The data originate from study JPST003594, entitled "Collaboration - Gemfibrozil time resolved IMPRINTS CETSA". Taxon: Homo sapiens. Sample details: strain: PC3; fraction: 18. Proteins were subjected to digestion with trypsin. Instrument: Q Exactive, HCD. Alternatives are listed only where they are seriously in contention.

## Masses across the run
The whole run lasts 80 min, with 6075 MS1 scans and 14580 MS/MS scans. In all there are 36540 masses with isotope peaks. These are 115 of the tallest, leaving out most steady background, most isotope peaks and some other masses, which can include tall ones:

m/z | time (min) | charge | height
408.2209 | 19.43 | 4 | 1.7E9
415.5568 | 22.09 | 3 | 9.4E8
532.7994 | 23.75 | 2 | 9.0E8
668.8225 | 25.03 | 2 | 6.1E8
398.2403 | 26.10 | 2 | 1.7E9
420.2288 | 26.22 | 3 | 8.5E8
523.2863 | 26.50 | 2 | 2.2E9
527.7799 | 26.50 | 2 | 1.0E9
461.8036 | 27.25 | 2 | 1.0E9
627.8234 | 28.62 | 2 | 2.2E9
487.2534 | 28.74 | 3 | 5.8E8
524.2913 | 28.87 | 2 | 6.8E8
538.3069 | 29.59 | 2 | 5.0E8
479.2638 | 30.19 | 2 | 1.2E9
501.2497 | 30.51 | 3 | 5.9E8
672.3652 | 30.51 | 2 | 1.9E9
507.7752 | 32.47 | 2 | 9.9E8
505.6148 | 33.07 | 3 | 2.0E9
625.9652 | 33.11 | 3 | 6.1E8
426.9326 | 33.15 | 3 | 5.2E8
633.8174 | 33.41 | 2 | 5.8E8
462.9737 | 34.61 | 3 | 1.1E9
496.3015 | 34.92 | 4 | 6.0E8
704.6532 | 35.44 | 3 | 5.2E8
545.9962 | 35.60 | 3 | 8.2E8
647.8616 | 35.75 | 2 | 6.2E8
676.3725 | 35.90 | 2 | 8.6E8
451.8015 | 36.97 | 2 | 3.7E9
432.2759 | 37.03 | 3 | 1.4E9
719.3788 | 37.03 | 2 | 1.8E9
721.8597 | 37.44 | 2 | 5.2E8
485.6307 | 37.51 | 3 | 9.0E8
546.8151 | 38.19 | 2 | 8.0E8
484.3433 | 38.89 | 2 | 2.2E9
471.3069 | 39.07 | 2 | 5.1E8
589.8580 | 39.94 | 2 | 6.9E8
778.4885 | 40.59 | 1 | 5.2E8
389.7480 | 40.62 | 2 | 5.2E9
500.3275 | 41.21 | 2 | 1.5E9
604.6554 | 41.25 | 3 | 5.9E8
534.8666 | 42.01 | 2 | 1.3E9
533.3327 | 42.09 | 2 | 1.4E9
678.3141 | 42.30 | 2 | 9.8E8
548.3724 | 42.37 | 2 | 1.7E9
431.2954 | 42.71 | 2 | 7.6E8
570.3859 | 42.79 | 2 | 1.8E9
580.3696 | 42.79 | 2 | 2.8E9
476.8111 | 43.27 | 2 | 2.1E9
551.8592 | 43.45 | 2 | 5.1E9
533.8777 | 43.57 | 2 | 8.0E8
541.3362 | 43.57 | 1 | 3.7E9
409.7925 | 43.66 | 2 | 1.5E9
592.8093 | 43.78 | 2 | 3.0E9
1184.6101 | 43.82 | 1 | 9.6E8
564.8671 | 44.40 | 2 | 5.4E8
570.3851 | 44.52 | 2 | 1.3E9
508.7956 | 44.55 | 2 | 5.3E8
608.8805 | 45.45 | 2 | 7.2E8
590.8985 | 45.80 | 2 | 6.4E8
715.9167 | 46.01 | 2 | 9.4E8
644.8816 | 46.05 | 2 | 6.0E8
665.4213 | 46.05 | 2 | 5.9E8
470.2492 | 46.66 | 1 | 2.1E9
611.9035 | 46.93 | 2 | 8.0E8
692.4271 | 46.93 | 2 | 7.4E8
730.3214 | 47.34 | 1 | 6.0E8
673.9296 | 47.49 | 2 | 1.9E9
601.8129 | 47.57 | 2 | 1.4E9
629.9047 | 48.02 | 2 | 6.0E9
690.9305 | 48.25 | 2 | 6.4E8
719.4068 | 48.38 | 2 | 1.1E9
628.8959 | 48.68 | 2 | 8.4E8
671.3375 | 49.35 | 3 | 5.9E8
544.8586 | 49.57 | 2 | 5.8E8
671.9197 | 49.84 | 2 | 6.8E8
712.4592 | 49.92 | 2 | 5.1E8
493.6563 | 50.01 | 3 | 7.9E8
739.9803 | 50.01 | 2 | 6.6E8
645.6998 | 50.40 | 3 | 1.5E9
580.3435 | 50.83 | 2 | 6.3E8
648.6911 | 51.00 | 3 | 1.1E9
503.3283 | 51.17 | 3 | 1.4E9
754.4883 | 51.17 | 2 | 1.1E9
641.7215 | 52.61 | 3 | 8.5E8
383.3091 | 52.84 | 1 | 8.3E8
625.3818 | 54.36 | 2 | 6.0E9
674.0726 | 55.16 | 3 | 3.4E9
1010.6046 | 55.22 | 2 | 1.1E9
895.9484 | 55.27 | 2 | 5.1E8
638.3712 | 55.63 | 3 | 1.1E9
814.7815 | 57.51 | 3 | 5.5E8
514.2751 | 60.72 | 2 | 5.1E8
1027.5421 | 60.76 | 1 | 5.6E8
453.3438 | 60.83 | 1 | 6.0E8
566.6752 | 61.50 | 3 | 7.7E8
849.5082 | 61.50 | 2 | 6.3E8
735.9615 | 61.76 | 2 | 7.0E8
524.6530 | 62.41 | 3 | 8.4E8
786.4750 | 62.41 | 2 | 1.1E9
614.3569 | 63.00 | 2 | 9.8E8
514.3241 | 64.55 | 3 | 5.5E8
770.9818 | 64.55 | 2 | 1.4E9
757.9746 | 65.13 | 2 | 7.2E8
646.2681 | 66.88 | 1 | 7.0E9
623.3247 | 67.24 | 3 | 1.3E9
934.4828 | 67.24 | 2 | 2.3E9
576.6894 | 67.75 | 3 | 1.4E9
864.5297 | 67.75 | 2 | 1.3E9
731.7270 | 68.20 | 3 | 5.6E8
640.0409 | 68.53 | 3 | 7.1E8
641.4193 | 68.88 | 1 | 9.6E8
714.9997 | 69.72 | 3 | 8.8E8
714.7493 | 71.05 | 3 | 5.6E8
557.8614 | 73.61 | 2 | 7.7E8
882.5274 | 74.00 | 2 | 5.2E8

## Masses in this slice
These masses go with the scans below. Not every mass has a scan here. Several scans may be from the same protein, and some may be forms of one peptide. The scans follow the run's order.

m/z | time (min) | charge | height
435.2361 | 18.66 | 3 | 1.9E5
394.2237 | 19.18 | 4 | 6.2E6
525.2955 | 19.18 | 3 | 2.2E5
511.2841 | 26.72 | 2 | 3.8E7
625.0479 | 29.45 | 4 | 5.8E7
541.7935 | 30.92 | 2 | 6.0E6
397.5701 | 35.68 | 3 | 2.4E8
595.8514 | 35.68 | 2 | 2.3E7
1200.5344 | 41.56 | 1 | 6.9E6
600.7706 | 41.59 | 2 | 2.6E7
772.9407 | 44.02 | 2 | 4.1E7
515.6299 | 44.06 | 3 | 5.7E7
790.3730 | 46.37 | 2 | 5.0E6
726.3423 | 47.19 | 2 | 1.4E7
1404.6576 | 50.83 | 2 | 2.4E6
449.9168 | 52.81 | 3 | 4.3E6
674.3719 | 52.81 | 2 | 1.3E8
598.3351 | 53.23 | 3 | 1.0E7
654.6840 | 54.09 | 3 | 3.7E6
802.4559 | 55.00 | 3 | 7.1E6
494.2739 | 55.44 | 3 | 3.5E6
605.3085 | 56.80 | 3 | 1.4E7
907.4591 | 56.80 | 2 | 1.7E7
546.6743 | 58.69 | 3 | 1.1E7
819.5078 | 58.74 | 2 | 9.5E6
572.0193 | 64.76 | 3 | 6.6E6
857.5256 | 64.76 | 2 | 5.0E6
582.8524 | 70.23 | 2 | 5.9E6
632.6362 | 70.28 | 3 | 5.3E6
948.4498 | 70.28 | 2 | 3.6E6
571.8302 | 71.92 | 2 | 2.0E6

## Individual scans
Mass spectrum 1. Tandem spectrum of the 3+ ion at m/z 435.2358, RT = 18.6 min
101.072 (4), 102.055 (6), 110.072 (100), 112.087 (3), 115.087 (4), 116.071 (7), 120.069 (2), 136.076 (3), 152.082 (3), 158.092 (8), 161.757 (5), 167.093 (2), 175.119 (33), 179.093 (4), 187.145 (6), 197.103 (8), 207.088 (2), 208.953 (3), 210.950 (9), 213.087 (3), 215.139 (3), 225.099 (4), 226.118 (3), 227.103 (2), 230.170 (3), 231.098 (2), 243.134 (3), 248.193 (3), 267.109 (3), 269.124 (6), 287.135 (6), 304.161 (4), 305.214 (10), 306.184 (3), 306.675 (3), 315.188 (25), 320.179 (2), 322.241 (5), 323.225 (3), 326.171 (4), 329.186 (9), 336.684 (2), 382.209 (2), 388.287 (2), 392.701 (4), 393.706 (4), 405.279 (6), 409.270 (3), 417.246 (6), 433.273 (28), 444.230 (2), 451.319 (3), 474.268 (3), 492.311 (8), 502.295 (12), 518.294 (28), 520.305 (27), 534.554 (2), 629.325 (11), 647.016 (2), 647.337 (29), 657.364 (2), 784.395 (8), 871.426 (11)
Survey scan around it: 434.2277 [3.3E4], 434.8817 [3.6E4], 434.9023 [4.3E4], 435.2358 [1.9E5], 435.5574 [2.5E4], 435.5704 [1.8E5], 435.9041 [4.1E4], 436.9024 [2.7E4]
Assignment: [TMTpro]-QSHETLER
Probability: 0.99
Runners-up: none
Matched peaks:
immonium H 110.072
y1 175.119
y5 647.337
b1 433.273
y4 518.294
b2 520.305
b2-H2O 502.295
y5-H2O 629.325
y7 871.426
cleaved tag 305.214
b3(2+) 329.186
a2 492.311
y6 784.395
y1-NH3 158.092
internal SH-CO 197.103
y3 417.246
y2-NH3 287.135
a1 405.279
internal TL-CO 187.145
immonium E 102.055
internal SH 225.099
b4(2+) 393.706
y6(2+) 392.701
y2 304.161
immonium Q 101.072
internal HE 267.109
internal LE 243.134
internal TL 215.139
immonium R-NH3 112.087
internal ET-H2O 213.087
b5(2+) 444.230
internal SH-H2O 207.088
b3-H2O(2+) 320.179
internal ET 231.098
b3 657.364

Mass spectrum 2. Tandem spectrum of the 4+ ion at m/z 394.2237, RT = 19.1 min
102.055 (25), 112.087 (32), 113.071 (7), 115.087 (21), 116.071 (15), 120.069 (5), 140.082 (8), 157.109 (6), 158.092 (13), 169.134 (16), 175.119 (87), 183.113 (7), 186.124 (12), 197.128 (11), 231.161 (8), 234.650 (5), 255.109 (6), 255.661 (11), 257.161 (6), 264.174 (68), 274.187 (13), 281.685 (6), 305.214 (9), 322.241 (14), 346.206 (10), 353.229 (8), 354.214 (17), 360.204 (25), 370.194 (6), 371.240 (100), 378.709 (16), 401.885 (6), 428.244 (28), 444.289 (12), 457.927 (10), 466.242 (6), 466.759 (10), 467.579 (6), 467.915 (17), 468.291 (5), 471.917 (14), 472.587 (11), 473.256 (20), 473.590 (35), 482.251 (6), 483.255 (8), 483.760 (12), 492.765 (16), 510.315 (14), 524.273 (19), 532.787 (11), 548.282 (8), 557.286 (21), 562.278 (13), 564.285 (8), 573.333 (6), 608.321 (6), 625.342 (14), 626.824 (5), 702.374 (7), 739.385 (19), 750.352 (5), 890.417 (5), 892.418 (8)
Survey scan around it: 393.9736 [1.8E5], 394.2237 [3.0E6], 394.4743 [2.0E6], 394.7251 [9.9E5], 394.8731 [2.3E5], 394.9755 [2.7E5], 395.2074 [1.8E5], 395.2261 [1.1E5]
Assignment: [TMTpro]-REEVNDRPVR
Probability: 0.99
Runners-up: none
Matched peaks:
y3 371.240
y1 175.119
y4(2+) 264.174
immonium R-NH3 112.087
y7(2+) 428.244
b3(2+) 360.204
immonium E 102.055
y9(2+) 557.286
b6(2+) 524.273
y6-NH3 739.385
y3-NH3 354.214
internal PV-CO 169.134
y8(2+) 492.765
y6(2+) 378.709
y5-NH3 625.342
y4-NH3 510.315
y2 274.187
y1-NH3 158.092
y3(2+) 186.124
y8-H2O(2+) 483.760
internal PV 197.128
y4-NH3(2+) 255.661
b5(2+) 466.759
cleaved tag 305.214
y3-H2O 353.229
b1(2+) 231.161
y9-H2O(2+) 548.282
b3-NH3 702.374
b2-NH3 573.333
y6-NH3(2+) 370.194
y2-NH3 257.161
b7(3+) 401.885
y1-H2O 157.109

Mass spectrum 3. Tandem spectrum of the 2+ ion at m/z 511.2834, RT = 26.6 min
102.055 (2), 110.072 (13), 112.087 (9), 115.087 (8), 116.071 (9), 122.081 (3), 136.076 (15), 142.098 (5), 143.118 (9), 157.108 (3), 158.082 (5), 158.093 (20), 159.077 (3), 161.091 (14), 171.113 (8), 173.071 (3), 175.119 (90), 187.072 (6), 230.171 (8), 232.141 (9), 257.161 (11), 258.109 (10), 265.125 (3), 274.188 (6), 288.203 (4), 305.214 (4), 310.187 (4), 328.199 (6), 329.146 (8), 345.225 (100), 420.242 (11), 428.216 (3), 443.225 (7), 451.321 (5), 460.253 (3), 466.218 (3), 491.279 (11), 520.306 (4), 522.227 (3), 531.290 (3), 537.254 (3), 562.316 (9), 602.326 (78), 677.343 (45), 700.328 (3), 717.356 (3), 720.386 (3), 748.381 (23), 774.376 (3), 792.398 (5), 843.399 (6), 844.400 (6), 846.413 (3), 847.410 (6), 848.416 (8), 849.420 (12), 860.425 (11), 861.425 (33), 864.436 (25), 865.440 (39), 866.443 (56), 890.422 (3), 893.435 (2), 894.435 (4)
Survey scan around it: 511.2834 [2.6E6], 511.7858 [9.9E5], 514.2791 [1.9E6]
Assignment: [TMTpro]-DAADAVR
Probability: 0.99
Runners-up: none
Matched peaks:
y3 345.225
y1 175.119
y6 602.326
b4 677.343
b5 748.381
y1-NH3 158.093
b1 420.242
b2 491.279
y2-NH3 257.161
internal AAD 258.109
b3 562.316
internal AV-CO 143.118
immonium R-NH3 112.087
internal AADA 329.146
internal AV 171.113
y4-NH3 443.225
internal AD 187.072
y2 274.188
y3-NH3 328.199
cleaved tag 305.214
y4 460.253
y5 531.290
internal AD-CO 159.077
y1-H2O 157.108
a5 720.386

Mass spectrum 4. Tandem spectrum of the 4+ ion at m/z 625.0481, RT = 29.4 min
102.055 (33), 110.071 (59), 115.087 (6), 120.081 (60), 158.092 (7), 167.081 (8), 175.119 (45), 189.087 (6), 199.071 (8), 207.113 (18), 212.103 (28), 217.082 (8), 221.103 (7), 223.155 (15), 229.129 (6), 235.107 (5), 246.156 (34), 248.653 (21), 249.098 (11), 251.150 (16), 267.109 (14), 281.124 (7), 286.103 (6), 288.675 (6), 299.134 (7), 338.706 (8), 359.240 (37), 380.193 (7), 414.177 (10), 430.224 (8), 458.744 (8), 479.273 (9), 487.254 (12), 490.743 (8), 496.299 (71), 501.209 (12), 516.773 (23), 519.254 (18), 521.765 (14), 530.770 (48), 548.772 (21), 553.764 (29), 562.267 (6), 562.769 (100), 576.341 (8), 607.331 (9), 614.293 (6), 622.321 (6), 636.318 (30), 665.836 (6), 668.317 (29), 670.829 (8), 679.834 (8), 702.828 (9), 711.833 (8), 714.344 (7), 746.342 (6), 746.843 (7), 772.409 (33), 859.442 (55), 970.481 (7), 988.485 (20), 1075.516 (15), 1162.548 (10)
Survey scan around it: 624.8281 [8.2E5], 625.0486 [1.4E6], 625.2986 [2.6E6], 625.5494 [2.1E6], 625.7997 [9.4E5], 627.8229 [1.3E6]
Assignment: [TMTpro]-RDQM[Oxidation]EGSPNSSESFEHIAR
Probability: 0.99
Runners-up: none
Matched peaks:
b7(2+) 562.769
y4 496.299
immonium F 120.081
immonium H 110.071
y7 859.442
y1 175.119
y3 359.240
y2 246.156
immonium E 102.055
y6 772.409
b7-H2O(2+) 553.764
b9(2+) 668.317
internal PN 212.103
y4(2+) 248.653
y8 988.485
internal SF-CO 207.113
b6(2+) 519.254
internal HI 251.150
y9 1075.516
internal HI-CO 223.155
internal EH 267.109
internal SFEH 501.209
internal EH-H2O 249.098
internal FEH 414.177
y10 1162.548
y5-H2O 607.331
b10-H2O(2+) 702.828
y4-NH3 479.273
b2 576.341
internal SE-H2O 199.071
y7(2+) 430.224
internal SE 217.082
b10(2+) 711.833
b5(2+) 490.743
internal SPN 299.134
y8-H2O 970.481
internal SPN-H2O 281.124
y1-NH3 158.092
b11-H2O(2+)+i 746.843
internal EHI 380.193
b11-H2O(2+) 746.342
y2-NH3 229.129
internal SE-CO 189.087
b2(2+) 288.675
internal SF 235.107

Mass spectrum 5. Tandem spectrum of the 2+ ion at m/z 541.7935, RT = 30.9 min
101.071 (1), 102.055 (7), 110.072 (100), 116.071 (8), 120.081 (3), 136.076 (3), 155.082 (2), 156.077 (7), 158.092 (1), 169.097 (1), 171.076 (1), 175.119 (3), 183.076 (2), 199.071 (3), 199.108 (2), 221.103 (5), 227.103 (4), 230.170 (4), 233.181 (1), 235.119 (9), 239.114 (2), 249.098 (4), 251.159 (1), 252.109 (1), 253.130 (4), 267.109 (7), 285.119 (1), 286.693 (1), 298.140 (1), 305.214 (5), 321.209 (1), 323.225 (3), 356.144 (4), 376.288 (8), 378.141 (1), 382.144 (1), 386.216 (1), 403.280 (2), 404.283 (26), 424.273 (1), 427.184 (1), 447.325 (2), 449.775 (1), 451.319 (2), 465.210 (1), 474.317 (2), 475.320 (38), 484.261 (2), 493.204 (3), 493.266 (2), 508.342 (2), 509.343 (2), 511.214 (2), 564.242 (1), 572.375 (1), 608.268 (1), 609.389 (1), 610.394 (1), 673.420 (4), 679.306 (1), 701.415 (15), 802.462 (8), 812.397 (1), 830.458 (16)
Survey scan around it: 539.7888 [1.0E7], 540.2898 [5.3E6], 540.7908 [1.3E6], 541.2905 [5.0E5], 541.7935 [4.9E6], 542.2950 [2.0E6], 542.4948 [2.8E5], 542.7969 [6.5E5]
Assignment: [TMTpro]-VAPEEHP
Probability: 0.98
Runners-up: none
Matched peaks:
immonium H 110.072
b2 475.320
b1 404.283
b5 830.458
b4 701.415
y2-H2O 235.119
y1 116.071
a5 802.462
a1 376.288
immonium E 102.055
internal EH 267.109
cleaved tag 305.214
internal EH-H2O 249.098
a4 673.420
internal PEE 356.144
y2 253.130
internal PE 227.103
y4-H2O 493.204
y4 511.214
b6(2+) 484.261
a2 447.325
internal EH-CO 239.114
internal PE-CO 199.108
y5 608.268
internal APEE 427.184
internal APE 298.140
b3 572.375
internal AP 169.097
y6 679.306

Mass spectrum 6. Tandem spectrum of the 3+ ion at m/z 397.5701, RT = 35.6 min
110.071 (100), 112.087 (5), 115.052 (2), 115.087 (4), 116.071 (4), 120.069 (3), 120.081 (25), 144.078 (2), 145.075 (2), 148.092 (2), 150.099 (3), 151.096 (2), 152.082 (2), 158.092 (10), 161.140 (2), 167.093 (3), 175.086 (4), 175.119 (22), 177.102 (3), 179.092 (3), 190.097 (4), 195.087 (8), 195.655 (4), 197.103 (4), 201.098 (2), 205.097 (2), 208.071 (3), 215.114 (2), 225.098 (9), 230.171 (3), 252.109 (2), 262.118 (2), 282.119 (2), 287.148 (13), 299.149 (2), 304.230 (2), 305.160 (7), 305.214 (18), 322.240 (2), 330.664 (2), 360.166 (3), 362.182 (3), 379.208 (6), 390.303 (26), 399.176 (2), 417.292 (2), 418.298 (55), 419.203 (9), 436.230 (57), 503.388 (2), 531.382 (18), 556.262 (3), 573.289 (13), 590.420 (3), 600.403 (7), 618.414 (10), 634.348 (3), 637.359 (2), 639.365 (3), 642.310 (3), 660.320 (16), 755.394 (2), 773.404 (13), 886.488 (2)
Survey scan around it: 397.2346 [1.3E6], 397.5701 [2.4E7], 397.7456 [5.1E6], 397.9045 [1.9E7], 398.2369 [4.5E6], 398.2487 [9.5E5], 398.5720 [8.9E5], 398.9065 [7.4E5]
Assignment: [TMTpro]-ILSHGGFR
Probability: 0.99
Runners-up: none
Matched peaks:
immonium H 110.071
y4 436.230
b1 418.298
a1 390.303
immonium F 120.081
y1 175.119
cleaved tag 305.214
b2 531.382
y6 660.320
y5(2+) 287.148
y5 573.289
y7 773.404
y1-NH3 158.092
b3 618.414
internal SH 225.098
y4-NH3 419.203
internal HG 195.087
b3-H2O 600.403
y2-NH3 305.160
y3 379.208
immonium R-NH3 112.087
internal SH-CO 197.103
y6-H2O 642.310
internal HG-CO 167.093
internal GF-CO 177.102
y5-NH3 556.262
y3-NH3 362.182
a3 590.420
internal HGG 252.109
internal SHG 282.119
internal GGF 262.118
a2 503.388
y7-H2O 755.394
internal HGGF 399.176
y6(2+) 330.664
internal GF 205.097

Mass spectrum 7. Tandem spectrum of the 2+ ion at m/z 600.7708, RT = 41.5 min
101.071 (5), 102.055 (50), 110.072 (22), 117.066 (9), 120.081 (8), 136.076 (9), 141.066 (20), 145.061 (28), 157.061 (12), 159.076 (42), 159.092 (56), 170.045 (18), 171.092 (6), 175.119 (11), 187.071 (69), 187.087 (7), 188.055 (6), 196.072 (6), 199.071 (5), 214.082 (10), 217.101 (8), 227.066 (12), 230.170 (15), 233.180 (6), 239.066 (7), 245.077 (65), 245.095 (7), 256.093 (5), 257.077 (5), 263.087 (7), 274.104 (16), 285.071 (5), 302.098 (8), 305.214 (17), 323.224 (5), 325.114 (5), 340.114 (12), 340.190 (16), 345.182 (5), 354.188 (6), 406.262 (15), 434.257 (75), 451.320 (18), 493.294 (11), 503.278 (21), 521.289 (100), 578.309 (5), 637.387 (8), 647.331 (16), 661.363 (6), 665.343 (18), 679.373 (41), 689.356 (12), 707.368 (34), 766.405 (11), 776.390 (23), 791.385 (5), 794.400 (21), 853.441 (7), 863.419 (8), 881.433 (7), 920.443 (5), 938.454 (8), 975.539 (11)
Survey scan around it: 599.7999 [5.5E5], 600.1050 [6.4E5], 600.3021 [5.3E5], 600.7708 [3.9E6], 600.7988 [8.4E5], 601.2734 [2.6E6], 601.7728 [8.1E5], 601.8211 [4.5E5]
Assignment: [TMTpro]-ESWSSGED
Probability: 0.85
Runners-up: none
Matched peaks:
b2 521.289
b1 434.257
internal GE 187.071
y2-H2O 245.077
immonium W 159.092
immonium E 102.055
internal GE-CO 159.076
a3 679.373
b3 707.368
internal SG 145.061
b4-H2O 776.390
b4 794.400
b2-H2O 503.278
cleaved tag 305.214
internal SGE 274.104
a1 406.262
b3-H2O 689.356
a4 766.405
a2 493.294
internal SG-CO 117.066
y3-H2O 302.098
b6 938.454
b5-H2O 863.419
y2 263.087
b5 881.433
a5 853.441
b6-H2O 920.443
internal SGE-H2O 256.093

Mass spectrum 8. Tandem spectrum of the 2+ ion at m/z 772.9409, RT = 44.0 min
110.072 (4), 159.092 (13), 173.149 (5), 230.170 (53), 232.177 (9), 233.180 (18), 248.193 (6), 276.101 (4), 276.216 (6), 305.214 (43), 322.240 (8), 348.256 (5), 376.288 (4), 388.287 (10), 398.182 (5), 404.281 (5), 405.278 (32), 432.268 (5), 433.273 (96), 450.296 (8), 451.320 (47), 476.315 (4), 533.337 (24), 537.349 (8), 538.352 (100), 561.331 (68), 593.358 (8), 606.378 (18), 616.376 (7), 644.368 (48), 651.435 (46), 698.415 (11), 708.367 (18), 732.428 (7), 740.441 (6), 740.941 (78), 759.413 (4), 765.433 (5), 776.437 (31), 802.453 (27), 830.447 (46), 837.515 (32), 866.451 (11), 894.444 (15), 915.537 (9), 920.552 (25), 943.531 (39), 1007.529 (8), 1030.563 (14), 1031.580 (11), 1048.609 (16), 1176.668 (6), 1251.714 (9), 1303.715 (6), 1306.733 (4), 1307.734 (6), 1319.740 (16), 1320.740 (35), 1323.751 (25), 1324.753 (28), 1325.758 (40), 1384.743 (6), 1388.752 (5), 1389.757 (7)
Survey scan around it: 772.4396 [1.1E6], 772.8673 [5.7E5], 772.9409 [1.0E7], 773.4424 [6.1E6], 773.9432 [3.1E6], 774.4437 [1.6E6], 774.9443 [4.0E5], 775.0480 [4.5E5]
Assignment: [TMTpro]-QQM[Oxidation]WISK[TMTpro]
Probability: 0.99
Runners-up: none
Matched peaks:
y2 538.352
b1 433.273
precursor-CH4SO(2+) 740.941
b2 561.331
b3-CH4SO 644.368
y1 451.320
y3 651.435
b4-CH4SO 830.447
cleaved tag 305.214
b5-CH4SO 943.531
y4 837.515
a1 405.278
y5-CH4SO 920.552
a2 533.337
b3 708.367
y6-CH4SO 1048.609
b4 894.444
b6-CH4SO 1030.563
immonium W 159.092
a4 866.451
b5 1007.529

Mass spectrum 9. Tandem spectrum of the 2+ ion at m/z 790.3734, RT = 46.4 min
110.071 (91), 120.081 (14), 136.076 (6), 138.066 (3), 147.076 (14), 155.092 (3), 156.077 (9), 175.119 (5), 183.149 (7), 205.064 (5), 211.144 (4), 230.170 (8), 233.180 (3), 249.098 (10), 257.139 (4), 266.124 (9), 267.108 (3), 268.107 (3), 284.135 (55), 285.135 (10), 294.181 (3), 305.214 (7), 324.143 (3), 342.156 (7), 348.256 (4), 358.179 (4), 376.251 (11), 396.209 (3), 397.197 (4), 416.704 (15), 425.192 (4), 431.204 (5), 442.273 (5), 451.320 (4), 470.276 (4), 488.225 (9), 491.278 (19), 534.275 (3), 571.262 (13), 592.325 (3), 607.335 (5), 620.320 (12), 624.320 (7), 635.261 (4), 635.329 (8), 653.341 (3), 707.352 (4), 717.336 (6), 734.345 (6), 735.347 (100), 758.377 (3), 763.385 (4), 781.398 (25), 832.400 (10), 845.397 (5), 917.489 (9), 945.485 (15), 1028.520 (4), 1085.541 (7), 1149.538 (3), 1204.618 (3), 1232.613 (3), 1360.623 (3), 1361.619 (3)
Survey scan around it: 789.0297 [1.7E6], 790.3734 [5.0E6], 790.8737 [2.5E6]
Assignment: [TMTpro]-ADEDPIM[Oxidation]GFHQ
Probability: 0.99
Runners-up: none
Matched peaks:
b4 735.347
immonium H 110.071
y2 284.135
y7-CH4SO 781.398
b2 491.278
b6 945.485
y1 147.076
immonium F 120.081
y5-CH4SO 571.262
b3 620.320
b1 376.251
b5 832.400
internal FH 285.135
a6 917.489
y4 488.225
y2-H2O 266.124
internal PI-CO 183.149
b8-CH4SO 1085.541
cleaved tag 305.214
internal GFH 342.156
b10(2+) 717.336
y7 845.397
y3 431.204
internal M[Oxidation]G 205.064
y5 635.261
internal PI 211.144
b7-CH4SO 1028.520
internal PIM[Oxidation] 358.179
internal FH-CO 257.139
a4 707.352
a1 348.256
precursor-CH4SO(2+) 758.377
b9-CH4SO 1232.613
y2-NH3 267.108
b8 1149.538
a3 592.325

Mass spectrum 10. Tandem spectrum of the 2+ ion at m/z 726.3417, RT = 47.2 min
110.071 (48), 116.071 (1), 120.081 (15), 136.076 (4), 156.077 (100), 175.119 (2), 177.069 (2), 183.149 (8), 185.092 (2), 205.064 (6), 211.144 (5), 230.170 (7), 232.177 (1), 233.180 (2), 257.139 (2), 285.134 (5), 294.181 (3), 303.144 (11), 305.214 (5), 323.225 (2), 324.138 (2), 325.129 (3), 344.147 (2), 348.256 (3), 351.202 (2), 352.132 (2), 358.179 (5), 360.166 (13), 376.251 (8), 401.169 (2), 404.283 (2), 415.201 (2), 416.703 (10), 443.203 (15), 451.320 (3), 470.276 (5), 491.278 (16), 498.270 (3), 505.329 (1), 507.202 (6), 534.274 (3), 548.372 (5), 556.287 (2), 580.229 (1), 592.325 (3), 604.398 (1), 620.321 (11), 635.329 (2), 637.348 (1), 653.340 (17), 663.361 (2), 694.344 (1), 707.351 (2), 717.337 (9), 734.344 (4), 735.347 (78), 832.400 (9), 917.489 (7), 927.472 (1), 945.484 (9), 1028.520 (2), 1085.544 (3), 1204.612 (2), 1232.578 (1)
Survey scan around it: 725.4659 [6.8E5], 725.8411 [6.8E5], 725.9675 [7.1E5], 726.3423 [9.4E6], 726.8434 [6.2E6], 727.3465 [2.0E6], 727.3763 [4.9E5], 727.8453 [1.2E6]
Against scan 9, this peptide measures about 128.06 Da lighter. The peaks in common include that scan's b1, b2, b3, b4, b5 and b6. Moved by the same mass: that scan's y2 to 156.077 (y1 here), y3 to 303.144 (y2 here), y4 to 360.166 (y3 here), y5 to 507.202 (y4 here), y7 to 717.337 (y6 here).
Assignment: [TMTpro]-ADEDPIM[Oxidation]GFH
Probability: 0.99
Runners-up: none
Matched peaks:
y1 156.077
b4 735.347
immonium H 110.071
y6-CH4SO 653.340
b2 491.278
immonium F 120.081
y4-CH4SO 443.203
y3 360.166
b3 620.321
y2 303.144
y6 717.337
b5 832.400
b6 945.484
b1 376.251
internal PI-CO 183.149
a6 917.489
y4 507.202
internal M[Oxidation]G 205.064
cleaved tag 305.214
internal PI 211.144
y2-H2O 285.134
internal PIM[Oxidation] 358.179
a3 592.325
a1 348.256
b8-CH4SO 1085.544
b7-CH4SO 1028.520
internal M[Oxidation]GF 352.132
internal M[Oxidation]G-CO 177.069
a4 707.351
internal PIM[Oxidation]G 415.201
y5-CH4SO 556.287
precursor-CH4SO(2+) 694.344
b6-H2O 927.472

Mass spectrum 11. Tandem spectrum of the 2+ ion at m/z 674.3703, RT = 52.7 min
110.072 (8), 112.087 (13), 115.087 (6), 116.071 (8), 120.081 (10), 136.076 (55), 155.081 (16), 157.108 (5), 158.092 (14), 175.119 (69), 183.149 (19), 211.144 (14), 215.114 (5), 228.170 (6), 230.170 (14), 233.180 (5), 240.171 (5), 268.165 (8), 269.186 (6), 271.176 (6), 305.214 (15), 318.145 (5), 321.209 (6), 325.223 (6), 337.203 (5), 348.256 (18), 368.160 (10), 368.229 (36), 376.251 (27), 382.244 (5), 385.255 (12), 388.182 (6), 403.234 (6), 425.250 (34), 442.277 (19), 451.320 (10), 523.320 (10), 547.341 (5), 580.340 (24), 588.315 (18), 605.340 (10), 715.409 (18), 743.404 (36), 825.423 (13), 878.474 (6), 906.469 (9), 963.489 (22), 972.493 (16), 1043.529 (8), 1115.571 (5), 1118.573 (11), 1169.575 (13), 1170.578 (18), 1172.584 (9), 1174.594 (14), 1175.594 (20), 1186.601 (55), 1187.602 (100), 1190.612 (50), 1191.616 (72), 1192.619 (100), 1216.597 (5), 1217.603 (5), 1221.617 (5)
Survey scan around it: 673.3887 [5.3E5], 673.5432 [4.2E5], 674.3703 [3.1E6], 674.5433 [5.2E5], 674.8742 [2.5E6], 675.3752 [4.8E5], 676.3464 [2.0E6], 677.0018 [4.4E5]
Assignment: [TMTpro]-AFGYYGPLR
Probability: 0.99
Runners-up: none
Matched peaks:
y1 175.119
immonium Y 136.076
y3-NH3 368.229
b4 743.404
y4-NH3 425.250
b1 376.251
b3 580.340
b6 963.489
y4 442.277
a4 715.409
a1 348.256
y5-NH3 588.315
y8 972.493
cleaved tag 305.214
y1-NH3 158.092
y7 825.423
immonium R-NH3 112.087
y3 385.255
b2 523.320
immonium F 120.081
internal FGY 368.160
y5 605.340
b5 906.469
internal GPL 268.165
y2-NH3 271.176
a5 878.474
internal YGP 318.145
y1-H2O 157.108

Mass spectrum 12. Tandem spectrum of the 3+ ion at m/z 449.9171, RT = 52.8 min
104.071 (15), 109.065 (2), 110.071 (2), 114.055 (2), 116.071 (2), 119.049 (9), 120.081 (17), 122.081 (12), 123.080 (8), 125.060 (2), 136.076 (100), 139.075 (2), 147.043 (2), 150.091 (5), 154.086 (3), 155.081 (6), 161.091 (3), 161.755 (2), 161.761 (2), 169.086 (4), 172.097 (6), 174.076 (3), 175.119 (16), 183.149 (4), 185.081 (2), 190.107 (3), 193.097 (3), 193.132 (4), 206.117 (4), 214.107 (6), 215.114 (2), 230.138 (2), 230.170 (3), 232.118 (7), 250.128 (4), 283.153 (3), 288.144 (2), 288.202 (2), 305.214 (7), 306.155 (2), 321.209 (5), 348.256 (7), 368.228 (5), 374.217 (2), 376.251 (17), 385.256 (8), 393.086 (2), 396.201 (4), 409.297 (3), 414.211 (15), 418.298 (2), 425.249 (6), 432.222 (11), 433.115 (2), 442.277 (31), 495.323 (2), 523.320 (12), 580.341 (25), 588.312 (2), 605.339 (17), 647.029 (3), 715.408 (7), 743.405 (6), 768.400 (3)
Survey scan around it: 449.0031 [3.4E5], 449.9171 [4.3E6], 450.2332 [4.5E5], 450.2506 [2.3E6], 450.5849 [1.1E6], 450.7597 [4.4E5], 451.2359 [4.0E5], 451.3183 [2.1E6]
Same neutral mass as scan 11, at another charge and at about the same time. The peaks in common include scan 11's b1, b2, b3, b4, y1, y3, y4 and y5.
Assignment: [TMTpro]-AFGYYGPLR
Probability: 0.99
Runners-up: none
Matched peaks:
immonium Y 136.076
y4 442.277
b3 580.341
b1 376.251
immonium F 120.081
y5 605.339
y1 175.119
b2 523.320
y3 385.256
a1 348.256
a4 715.408
cleaved tag 305.214
internal GP 155.081
y4-NH3 425.249
b4 743.405
y3-NH3 368.228
y3(2+) 193.132
y6 768.400
y5-NH3 588.312
y2 288.202
a2 495.323

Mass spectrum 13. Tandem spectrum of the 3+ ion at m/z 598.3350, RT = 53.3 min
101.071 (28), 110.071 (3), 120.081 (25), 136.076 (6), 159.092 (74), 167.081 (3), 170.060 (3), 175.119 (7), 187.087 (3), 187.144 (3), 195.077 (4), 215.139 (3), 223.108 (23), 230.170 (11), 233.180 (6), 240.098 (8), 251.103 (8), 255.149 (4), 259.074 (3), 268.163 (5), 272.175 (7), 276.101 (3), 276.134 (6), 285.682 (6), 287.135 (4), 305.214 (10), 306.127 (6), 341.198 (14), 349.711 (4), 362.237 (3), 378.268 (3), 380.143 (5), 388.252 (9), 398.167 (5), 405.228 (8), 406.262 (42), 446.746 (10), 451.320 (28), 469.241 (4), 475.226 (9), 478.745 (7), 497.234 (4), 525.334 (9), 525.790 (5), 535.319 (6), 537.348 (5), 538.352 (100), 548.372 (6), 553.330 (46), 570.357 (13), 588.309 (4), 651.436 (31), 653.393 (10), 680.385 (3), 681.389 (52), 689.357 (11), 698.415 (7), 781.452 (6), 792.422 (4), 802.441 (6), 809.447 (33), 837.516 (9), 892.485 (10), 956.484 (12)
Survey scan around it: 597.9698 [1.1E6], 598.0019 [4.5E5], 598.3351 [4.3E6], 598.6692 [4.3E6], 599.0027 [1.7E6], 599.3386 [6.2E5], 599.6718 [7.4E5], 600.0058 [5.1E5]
Compared with scan 8, the neutral mass is about 248.12 Da heavier. Shared peaks include scan 8's y1, y2, y3 and y4. Shifted by that mass: scan 8's b1 to 681.389 (b3 here), b2 to 809.447 (b4 here), b3 to 956.484 (b5 here).
Assignment: [TMTpro]-TFQQM[Oxidation]WISK[TMTpro]
Probability: 0.99
Runners-up: none
Matched peaks:
y2 538.352
immonium W 159.092
b3 681.389
b2 553.330
b1 406.262
b4 809.447
y3 651.436
y1 451.320
immonium Q 101.071
immonium F 120.081
b5 956.484
a3 653.393
cleaved tag 305.214
b5-CH4SO 892.485
y4 837.516
a2 525.334
b2-H2O 535.319
a4 781.452
internal FQ 276.134
b4-NH3 792.422
a1 378.268
internal QM[Oxidation] 276.101

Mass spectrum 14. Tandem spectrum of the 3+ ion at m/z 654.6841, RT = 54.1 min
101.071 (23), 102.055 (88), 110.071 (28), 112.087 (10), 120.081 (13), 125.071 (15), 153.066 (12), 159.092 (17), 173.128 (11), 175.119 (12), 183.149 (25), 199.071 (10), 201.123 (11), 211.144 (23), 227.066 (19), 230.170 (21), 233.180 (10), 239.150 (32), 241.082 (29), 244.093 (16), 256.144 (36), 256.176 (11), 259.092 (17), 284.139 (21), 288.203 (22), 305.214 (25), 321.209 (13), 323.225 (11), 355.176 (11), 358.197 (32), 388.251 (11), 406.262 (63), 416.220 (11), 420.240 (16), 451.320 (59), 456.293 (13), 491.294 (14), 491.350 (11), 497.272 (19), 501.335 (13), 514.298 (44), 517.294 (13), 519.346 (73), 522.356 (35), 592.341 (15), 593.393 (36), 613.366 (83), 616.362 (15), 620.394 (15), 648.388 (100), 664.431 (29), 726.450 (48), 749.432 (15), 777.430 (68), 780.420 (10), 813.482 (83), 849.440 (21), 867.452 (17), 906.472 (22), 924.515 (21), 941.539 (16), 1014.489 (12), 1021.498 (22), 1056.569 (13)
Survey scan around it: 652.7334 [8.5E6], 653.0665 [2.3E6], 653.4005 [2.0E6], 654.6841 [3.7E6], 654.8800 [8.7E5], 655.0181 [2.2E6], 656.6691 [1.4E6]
Assignment: [TMTpro]-TLEEEDQSIVRPLE
Probability: 0.99
Runners-up: none
Matched peaks:
b3 648.388
immonium E 102.055
y7 813.482
y5 613.366
b2 519.346
b4 777.430
b1 406.262
y6 726.450
y4 514.298
y3 358.197
internal EE-H2O 241.082
internal PL-CO 183.149
cleaved tag 305.214
immonium Q 101.071
internal PL 211.144
b5 906.472
b6 1021.498
y8-NH3 924.515
y4-NH3 497.272
internal EE 259.092
y8 941.539
internal DQ 244.093
a4 749.432
a3 620.394
b2-H2O 501.335
y9 1056.569
internal SIVR 456.293
internal SI-CO 173.128
internal SI 201.123
internal VR 256.176
a2 491.350
immonium R-NH3 112.087

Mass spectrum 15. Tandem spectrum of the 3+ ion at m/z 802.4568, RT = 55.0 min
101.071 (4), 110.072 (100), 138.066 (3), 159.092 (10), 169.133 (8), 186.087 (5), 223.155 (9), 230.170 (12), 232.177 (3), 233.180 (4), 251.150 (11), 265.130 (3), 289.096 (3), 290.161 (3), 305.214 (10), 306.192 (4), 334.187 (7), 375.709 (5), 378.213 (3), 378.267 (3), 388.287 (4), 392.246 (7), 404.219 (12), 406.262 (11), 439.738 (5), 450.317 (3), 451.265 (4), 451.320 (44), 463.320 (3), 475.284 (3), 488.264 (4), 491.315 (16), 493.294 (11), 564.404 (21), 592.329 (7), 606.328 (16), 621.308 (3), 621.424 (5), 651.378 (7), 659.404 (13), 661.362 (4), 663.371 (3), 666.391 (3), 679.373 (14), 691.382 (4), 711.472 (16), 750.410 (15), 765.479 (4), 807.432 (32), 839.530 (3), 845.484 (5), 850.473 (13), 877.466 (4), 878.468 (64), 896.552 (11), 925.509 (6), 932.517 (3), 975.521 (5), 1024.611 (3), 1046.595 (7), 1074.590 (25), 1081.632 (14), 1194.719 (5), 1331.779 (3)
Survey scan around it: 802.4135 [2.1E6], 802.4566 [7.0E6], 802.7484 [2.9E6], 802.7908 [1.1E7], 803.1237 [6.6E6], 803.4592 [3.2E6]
Assignment: [TMTpro]-TSWAGAPVHLGQGQFLK[TMTpro]
Probability: 0.99
Runners-up: none
Matched peaks:
immonium H 110.072
b6 878.468
y1 451.320
b5 807.432
b8 1074.590
y2 564.404
y3 711.472
b9(2+) 606.328
b4 750.410
y7 1081.632
b3 679.373
a6 850.473
b2 493.294
b1 406.262
y5 896.552
internal HL 251.150
immonium W 159.092
cleaved tag 305.214
internal HL-CO 223.155
a3 651.378
internal PVH 334.187
a8 1046.595
internal GQ 186.087
y8 1194.719
b7 975.521
immonium Q 101.071
b11(2+) 691.382
b3-H2O 661.362
y9(2+) 666.391
y4 839.530
b2-H2O 475.284
a1 378.267
y9 1331.779
y6 1024.611

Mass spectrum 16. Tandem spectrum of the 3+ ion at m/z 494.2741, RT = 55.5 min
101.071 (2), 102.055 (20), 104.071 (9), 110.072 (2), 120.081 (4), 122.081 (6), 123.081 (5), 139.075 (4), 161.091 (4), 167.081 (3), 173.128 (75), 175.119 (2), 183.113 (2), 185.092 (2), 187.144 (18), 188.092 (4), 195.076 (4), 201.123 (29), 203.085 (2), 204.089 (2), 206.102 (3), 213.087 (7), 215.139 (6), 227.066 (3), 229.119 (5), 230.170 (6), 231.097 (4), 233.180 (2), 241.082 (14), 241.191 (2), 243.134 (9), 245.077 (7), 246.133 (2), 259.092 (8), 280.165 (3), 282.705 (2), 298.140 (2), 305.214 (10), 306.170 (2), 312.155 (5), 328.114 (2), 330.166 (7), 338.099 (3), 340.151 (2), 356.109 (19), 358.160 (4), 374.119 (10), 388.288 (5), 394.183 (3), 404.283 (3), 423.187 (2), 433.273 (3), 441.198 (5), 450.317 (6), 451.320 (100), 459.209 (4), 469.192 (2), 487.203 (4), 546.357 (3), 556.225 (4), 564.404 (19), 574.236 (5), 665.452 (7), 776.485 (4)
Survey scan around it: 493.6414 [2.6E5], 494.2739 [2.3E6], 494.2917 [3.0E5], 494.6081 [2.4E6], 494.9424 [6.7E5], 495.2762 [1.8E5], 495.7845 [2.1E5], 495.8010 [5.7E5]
Assignment: SLEEDLETLK[TMTpro]
Probability: 0.99
Runners-up: none
Matched peaks:
y1 451.320
a2 173.128
b2 201.123
immonium E 102.055
y2 564.404
internal EED-H2O 356.109
internal TL-CO 187.144
internal EE-H2O 241.082
internal EED 374.119
cleaved tag 305.214
internal LE 243.134
internal EE 259.092
internal ET-H2O 213.087
y3 665.452
b3 330.166
internal ED 245.077
internal TL 215.139
internal DL 229.119
b3-H2O 312.155
b4-H2O 441.198
b5 574.236
internal ET 231.097
b5-H2O 556.225
internal EDL 358.160
b4 459.209
y4-H2O 776.485
internal LEED 487.203
internal ED-H2O 227.066
y2(2+) 282.705
b2-H2O 183.113
internal EDL-H2O 340.151

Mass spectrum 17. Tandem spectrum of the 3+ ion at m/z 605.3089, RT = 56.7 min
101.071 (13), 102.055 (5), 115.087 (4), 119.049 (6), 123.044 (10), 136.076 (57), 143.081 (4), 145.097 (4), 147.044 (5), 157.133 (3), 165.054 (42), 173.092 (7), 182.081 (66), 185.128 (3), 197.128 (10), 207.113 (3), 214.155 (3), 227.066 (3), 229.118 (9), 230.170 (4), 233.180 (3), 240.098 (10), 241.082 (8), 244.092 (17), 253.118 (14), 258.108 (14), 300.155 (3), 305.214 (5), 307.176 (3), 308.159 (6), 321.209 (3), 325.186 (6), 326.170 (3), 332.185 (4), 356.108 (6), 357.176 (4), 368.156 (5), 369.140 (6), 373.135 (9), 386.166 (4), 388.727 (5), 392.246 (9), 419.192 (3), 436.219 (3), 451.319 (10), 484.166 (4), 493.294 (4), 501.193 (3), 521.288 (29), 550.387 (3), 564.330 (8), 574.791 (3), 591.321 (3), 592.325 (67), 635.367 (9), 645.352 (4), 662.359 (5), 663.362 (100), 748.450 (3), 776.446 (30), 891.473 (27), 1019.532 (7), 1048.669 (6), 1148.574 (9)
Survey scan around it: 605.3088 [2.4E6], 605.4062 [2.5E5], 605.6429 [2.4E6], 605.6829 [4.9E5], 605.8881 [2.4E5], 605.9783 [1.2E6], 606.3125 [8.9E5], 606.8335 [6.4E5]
Assignment: [TMTpro]-SEAALDQEQITAAY
Probability: 0.99
Runners-up: none
Matched peaks:
b4 663.362
b3 592.325
y1 182.081
immonium Y 136.076
b5 776.446
b2 521.288
b6 891.473
internal DQ 244.092
y2 253.118
internal QE 258.108
immonium Q 101.071
internal QE-H2O 240.098
a4 635.367
b1 392.246
internal DQE 373.135
internal LD 229.118
b8 1148.574
a3 564.330
b7 1019.532
internal TA 173.092
cleaved tag 305.214
immonium E 102.055
internal QEQ-H2O 368.156
a2 493.294
internal LDQ 357.176
internal AA 143.081
internal TA-CO 145.097
b4-H2O 645.352
internal QEQ 386.166
internal AA-CO 115.087
internal AL-CO 157.133
internal DQEQ 501.193
a5 748.450
internal ALD 300.155
internal AL 185.128

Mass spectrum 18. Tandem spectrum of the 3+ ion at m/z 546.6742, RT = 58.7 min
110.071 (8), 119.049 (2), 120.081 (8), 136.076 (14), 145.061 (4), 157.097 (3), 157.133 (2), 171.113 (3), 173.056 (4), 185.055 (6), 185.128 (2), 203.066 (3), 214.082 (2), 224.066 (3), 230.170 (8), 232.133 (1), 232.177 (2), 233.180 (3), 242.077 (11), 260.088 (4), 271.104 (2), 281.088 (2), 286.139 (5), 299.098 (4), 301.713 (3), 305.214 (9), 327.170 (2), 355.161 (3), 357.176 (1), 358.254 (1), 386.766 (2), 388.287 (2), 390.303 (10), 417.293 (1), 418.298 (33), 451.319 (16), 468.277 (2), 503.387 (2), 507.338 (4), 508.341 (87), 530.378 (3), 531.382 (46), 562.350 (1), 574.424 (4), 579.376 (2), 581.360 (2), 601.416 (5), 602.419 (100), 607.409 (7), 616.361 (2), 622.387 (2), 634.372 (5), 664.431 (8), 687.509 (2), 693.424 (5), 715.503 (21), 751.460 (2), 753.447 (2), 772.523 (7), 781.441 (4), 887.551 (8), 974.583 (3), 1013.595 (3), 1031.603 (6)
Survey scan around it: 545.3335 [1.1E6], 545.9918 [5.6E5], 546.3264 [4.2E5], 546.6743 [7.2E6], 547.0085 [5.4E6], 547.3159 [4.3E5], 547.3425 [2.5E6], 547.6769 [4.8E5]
Assignment: [TMTpro]-LLALGDSGVGK[TMTpro]
Probability: 0.99
Runners-up: none
Matched peaks:
b3 602.419
y2 508.341
b2 531.382
b1 418.298
b4 715.503
y1 451.319
internal GDS-H2O 242.077
a1 390.303
cleaved tag 305.214
b6 887.551
y4 664.431
y3 607.409
b5 772.523
b8 1031.603
internal DS-H2O 185.055
internal LGD 286.139
a3 574.424
internal GDS 260.088
internal GD 173.056
internal SG 145.061
internal LG 171.113
b8-H2O 1013.595
b7 974.583
internal GV 157.097
internal DS 203.066
a2 503.387
internal LA-CO 157.133
a4 687.509
y5 751.460
internal LA 185.128
internal ALGD 357.176

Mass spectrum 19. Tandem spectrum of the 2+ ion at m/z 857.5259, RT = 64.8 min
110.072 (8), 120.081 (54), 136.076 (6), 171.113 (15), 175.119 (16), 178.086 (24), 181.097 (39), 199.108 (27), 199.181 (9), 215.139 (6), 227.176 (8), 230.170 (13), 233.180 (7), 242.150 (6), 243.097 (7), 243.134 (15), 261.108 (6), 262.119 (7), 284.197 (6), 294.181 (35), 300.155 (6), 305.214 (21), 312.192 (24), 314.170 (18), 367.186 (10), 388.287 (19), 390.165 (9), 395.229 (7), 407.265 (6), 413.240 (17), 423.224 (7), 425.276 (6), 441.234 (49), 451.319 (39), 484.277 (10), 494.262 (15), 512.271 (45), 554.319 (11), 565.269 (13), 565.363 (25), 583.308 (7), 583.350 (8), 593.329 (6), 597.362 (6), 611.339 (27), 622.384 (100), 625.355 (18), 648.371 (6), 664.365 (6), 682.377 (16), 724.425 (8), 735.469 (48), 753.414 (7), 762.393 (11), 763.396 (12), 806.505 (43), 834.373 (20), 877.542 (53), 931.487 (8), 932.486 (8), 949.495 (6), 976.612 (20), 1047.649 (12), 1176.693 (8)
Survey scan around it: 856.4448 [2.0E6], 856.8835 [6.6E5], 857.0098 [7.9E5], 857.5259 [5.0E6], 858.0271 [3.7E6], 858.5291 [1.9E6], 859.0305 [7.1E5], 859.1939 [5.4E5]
Assignment: ILPTLEAVAALGNK[TMTpro]
Probability: 0.99
Runners-up: none
Matched peaks:
y3 622.384
y6 877.542
internal PTLE 441.234
y4 735.469
internal PTLEA 512.271
y5 806.505
y1 451.319
internal LPT-H2O 294.181
internal PTLEAV 611.339
y2 565.363
internal LPT 312.192
cleaved tag 305.214
y7 976.612
internal LEA 314.170
internal LEAV 413.240
y8 1047.649
a2 199.181
y9 1176.693
b2 227.176
internal AVA 242.150
b4 425.276
b4-H2O 407.265
internal EAV 300.155

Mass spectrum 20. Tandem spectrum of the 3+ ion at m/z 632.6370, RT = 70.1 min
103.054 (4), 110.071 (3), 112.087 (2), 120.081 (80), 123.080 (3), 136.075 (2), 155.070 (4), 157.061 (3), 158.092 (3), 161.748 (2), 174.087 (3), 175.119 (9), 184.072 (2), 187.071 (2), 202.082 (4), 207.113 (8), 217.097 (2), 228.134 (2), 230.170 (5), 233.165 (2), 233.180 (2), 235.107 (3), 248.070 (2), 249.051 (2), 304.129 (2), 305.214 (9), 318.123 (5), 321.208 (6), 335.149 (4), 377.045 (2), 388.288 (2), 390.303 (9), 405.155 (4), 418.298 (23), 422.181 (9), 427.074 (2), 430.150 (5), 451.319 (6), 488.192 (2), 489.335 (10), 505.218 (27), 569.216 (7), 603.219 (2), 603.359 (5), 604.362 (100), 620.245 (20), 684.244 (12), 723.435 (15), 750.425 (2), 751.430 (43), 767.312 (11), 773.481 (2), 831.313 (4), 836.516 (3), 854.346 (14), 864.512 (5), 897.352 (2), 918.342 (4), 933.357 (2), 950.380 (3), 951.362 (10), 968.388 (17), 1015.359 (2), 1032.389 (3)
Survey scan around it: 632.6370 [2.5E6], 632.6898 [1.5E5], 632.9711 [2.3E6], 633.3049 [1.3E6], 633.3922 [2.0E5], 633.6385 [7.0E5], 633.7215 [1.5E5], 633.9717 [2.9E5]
Assignment: [TMTpro]-IADFLNSFDM[Oxidation]SC[Carbamidomethyl]R
Probability: 0.99
Runners-up: none
Matched peaks:
b3 604.362
immonium F 120.081
b4 751.430
y4-CH4SO 505.218
b1 418.298
y5-CH4SO 620.245
y8-CH4SO 968.388
a4 723.435
y7-CH4SO 854.346
y5 684.244
y6-CH4SO 767.312
b2 489.335
y1 175.119
a1 390.303
y3 422.181
cleaved tag 305.214
internal SF-CO 207.113
y4 569.216
b5 864.512
y2-NH3 318.123
y2 335.149
y3-NH3 405.155
y6 831.313
y7 918.342
internal NS 202.082
y1-NH3 158.092
internal SF 235.107
y8 1032.389
internal NS-CO 174.087
a5 836.516
immonium R-NH3 112.087
internal LN 228.134
internal SC[Carbamidomethyl] 248.070
internal SF-H2O 217.097
y8-NH3 1015.359
internal AD 187.071
internal NS-H2O 184.072

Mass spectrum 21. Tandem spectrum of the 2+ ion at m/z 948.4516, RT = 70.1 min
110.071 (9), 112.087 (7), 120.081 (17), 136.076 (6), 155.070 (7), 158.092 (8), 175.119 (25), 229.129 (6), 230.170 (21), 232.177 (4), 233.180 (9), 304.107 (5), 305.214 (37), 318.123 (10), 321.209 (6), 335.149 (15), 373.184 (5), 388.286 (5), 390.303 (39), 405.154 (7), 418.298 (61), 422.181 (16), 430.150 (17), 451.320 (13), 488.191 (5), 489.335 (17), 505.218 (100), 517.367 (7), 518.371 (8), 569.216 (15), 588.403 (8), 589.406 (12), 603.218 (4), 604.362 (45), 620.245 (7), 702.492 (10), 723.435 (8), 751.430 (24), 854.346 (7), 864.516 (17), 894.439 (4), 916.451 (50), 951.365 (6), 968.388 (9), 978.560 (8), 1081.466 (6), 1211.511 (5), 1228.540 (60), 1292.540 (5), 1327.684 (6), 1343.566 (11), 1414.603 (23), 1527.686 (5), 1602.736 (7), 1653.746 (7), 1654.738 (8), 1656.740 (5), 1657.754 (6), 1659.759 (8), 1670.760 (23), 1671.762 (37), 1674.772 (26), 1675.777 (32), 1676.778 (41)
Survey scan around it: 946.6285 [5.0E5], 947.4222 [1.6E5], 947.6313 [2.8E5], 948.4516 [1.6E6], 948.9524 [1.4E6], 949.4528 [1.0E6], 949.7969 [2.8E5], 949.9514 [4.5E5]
The same neutral mass as scan 20, at another charge and at about the same time. Shared peaks include that scan's b2, b3, b4, b5, y1, y2, y3 and y4.
Assignment: [TMTpro]-IADFLNSFDM[Oxidation]SC[Carbamidomethyl]R
Probability: 0.99
Runners-up: none
Matched peaks:
y4-CH4SO 505.218
b1 418.298
y10-CH4SO 1228.540
precursor-CH4SO(2+) 916.451
b3 604.362
a1 390.303
cleaved tag 305.214
y1 175.119
b4 751.430
y12-CH4SO 1414.603
b5 864.516
b2 489.335
immonium F 120.081
y3 422.181
y2 335.149
y4 569.216
y11-CH4SO 1343.566
y2-NH3 318.123
y8-CH4SO 968.388
b6 978.560
y1-NH3 158.092
a4 723.435
y7-CH4SO 854.346
immonium R-NH3 112.087
y3-NH3 405.154
y5-CH4SO 620.245
b9 1327.684
y9-CH4SO 1081.466
y10 1292.540

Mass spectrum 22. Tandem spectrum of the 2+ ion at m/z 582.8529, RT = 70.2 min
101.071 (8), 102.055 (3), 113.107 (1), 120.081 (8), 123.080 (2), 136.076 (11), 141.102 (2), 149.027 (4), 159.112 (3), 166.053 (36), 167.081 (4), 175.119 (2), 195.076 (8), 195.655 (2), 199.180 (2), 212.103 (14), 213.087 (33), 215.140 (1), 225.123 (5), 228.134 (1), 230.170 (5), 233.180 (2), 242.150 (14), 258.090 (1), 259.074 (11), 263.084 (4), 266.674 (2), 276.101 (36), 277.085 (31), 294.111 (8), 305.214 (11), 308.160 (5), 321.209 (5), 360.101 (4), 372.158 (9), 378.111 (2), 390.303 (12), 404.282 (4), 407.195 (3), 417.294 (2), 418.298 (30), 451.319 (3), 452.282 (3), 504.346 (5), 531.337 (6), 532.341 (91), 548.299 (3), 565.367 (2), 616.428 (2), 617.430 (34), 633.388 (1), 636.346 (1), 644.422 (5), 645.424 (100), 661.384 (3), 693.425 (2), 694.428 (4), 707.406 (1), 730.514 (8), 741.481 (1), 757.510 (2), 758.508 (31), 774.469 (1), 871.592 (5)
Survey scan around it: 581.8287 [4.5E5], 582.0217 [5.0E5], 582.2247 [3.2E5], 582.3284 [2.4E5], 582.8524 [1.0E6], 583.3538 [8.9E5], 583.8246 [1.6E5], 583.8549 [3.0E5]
Assignment: [TMTpro]-INLILQM[Oxidation]
Probability: 0.99
Runners-up: none
Matched peaks:
b3 645.424
b2 532.341
y2-H2O 276.101
y1 166.053
a3 617.430
b4 758.508
y2-NH3 277.085
b1 418.298
internal LQ 242.150
a1 390.303
cleaved tag 305.214
a4 730.514
y2 294.111
immonium Q 101.071
a2 504.346
b5 871.592
y1-CH4SO 102.055
y3 407.195
b4-NH3 741.481
internal NL 228.134

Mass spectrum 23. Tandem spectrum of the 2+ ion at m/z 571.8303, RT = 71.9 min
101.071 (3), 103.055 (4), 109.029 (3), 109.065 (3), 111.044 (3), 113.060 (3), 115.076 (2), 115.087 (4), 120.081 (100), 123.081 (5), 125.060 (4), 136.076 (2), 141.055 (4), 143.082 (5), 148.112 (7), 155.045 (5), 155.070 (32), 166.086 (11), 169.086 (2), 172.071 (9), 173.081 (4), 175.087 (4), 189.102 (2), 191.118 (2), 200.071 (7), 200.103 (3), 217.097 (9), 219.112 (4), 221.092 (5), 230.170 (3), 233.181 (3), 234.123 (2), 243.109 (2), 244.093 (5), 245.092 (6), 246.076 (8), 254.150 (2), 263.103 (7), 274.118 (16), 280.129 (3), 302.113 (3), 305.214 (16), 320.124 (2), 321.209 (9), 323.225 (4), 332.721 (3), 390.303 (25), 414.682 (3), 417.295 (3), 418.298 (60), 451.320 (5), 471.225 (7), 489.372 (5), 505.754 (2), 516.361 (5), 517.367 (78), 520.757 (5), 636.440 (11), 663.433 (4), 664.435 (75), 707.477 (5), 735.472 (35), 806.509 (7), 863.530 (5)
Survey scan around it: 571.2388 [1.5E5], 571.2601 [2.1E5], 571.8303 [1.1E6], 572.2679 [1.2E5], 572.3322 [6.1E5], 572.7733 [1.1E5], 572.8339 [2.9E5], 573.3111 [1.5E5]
Assignment: [TMTpro]-IVFAAGNF
Probability: 0.99
Runners-up: none
Matched peaks:
immonium F 120.081
b2 517.367
b3 664.435
b1 418.298
b4 735.472
a1 390.303
cleaved tag 305.214
a3 636.440
y1 166.086
internal GN 172.071
y2-NH3 263.103
b5 806.509
a2 489.372
internal AA 143.082
b6 863.530
a4 707.477
internal AA-CO 115.087
internal FA 219.112
internal AAG 200.103
y2 280.129
internal AGN 243.109
internal FA-CO 191.118
y3-NH3 320.124

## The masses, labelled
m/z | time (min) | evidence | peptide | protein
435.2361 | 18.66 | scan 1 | [TMTpro]-QSHETLER | NES
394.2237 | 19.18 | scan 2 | [TMTpro]-REEVNDRPVR | PRRC2C
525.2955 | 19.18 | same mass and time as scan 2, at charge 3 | [TMTpro]-REEVNDRPVR | PRRC2C
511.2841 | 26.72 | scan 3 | [TMTpro]-DAADAVR | SRSF3
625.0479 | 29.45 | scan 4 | [TMTpro]-RDQM[Oxidation]EGSPNSSESFEHIAR | PRRC2C
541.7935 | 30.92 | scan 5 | [TMTpro]-VAPEEHP | ACTB (or a close relative)
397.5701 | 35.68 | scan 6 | [TMTpro]-ILSHGGFR | ILF2
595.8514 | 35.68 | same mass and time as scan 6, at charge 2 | [TMTpro]-ILSHGGFR | ILF2
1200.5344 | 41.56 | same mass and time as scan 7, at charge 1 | [TMTpro]-ESWSSGED | NES
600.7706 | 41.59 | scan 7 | [TMTpro]-ESWSSGED | NES
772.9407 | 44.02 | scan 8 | [TMTpro]-QQM[Oxidation]WISK[TMTpro] | ACTB (or a close relative)
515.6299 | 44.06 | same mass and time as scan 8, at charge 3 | [TMTpro]-QQM[Oxidation]WISK[TMTpro] | ACTB (or a close relative)
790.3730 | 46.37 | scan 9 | [TMTpro]-ADEDPIM[Oxidation]GFHQ | NUTF2
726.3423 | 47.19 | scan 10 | [TMTpro]-ADEDPIM[Oxidation]GFH | NUTF2
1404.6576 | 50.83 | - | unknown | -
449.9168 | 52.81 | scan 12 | [TMTpro]-AFGYYGPLR | SRSF3
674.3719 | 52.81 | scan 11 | [TMTpro]-AFGYYGPLR | SRSF3
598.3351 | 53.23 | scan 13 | [TMTpro]-TFQQM[Oxidation]WISK[TMTpro] | ACTB (or a close relative)
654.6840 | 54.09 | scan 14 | [TMTpro]-TLEEEDQSIVRPLE | NES
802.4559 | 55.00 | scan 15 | [TMTpro]-TSWAGAPVHLGQGQFLK[TMTpro] | NES
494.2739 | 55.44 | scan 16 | SLEEDLETLK[TMTpro] | NES
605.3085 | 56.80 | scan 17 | [TMTpro]-SEAALDQEQITAAY | PRRC2C
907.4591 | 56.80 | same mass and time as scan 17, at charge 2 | [TMTpro]-SEAALDQEQITAAY | PRRC2C
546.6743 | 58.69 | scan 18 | [TMTpro]-LLALGDSGVGK[TMTpro] | RAB27B
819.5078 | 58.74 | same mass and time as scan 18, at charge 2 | [TMTpro]-LLALGDSGVGK[TMTpro] | RAB27B
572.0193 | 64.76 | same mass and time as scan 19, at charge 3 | ILPTLEAVAALGNK[TMTpro] | ILF2
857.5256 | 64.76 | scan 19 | ILPTLEAVAALGNK[TMTpro] | ILF2
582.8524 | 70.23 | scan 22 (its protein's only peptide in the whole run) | [TMTpro]-INLILQM[Oxidation] | GNE (rests on one peptide)
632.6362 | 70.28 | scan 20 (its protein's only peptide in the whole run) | [TMTpro]-IADFLNSFDM[Oxidation]SC[Carbamidomethyl]R | BRK1 (rests on one peptide)
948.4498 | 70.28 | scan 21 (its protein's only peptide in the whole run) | [TMTpro]-IADFLNSFDM[Oxidation]SC[Carbamidomethyl]R | BRK1 (rests on one peptide)
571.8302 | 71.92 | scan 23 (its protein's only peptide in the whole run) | [TMTpro]-IVFAAGNF | OAT (rests on one peptide)

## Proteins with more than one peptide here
- Scans 1, 7, 14, 15 and 16: 5 peptides of Nestin (NES, P48681). These scans cover residues 563-570, 578-587, 724-737, 1589-1605 and 1614-1621 of its 1621 residues.
- Scans 2, 4 and 17: 3 peptides of Protein PRRC2C (PRRC2C, Q9Y520). These scans cover residues 773-791, 834-847 and 1002-1011 of its 2896 residues.
- Scans 3, 11 and 12: 2 peptides of Serine/arginine-rich splicing factor 3 (SRSF3, P84103). These scans cover residues 29-37 and 58-64 of its 164 residues.
- Scans 5, 8 and 13: 3 peptides of Actin, cytoplasmic 1 (ACTB, P60709). These scans cover residues 96-102 and 351-359 of its 375 residues. Each could also come from a close relative.
- Scans 6 and 19: 2 peptides of Interleukin enhancer-binding factor 2 (ILF2, Q12905). These scans cover residues 128-141 and 320-327 of its 390 residues.
- Scans 9 and 10: 2 peptides of Nuclear transport factor 2 (NUTF2, P61970). These scans cover residues 91-101 of its 127 residues.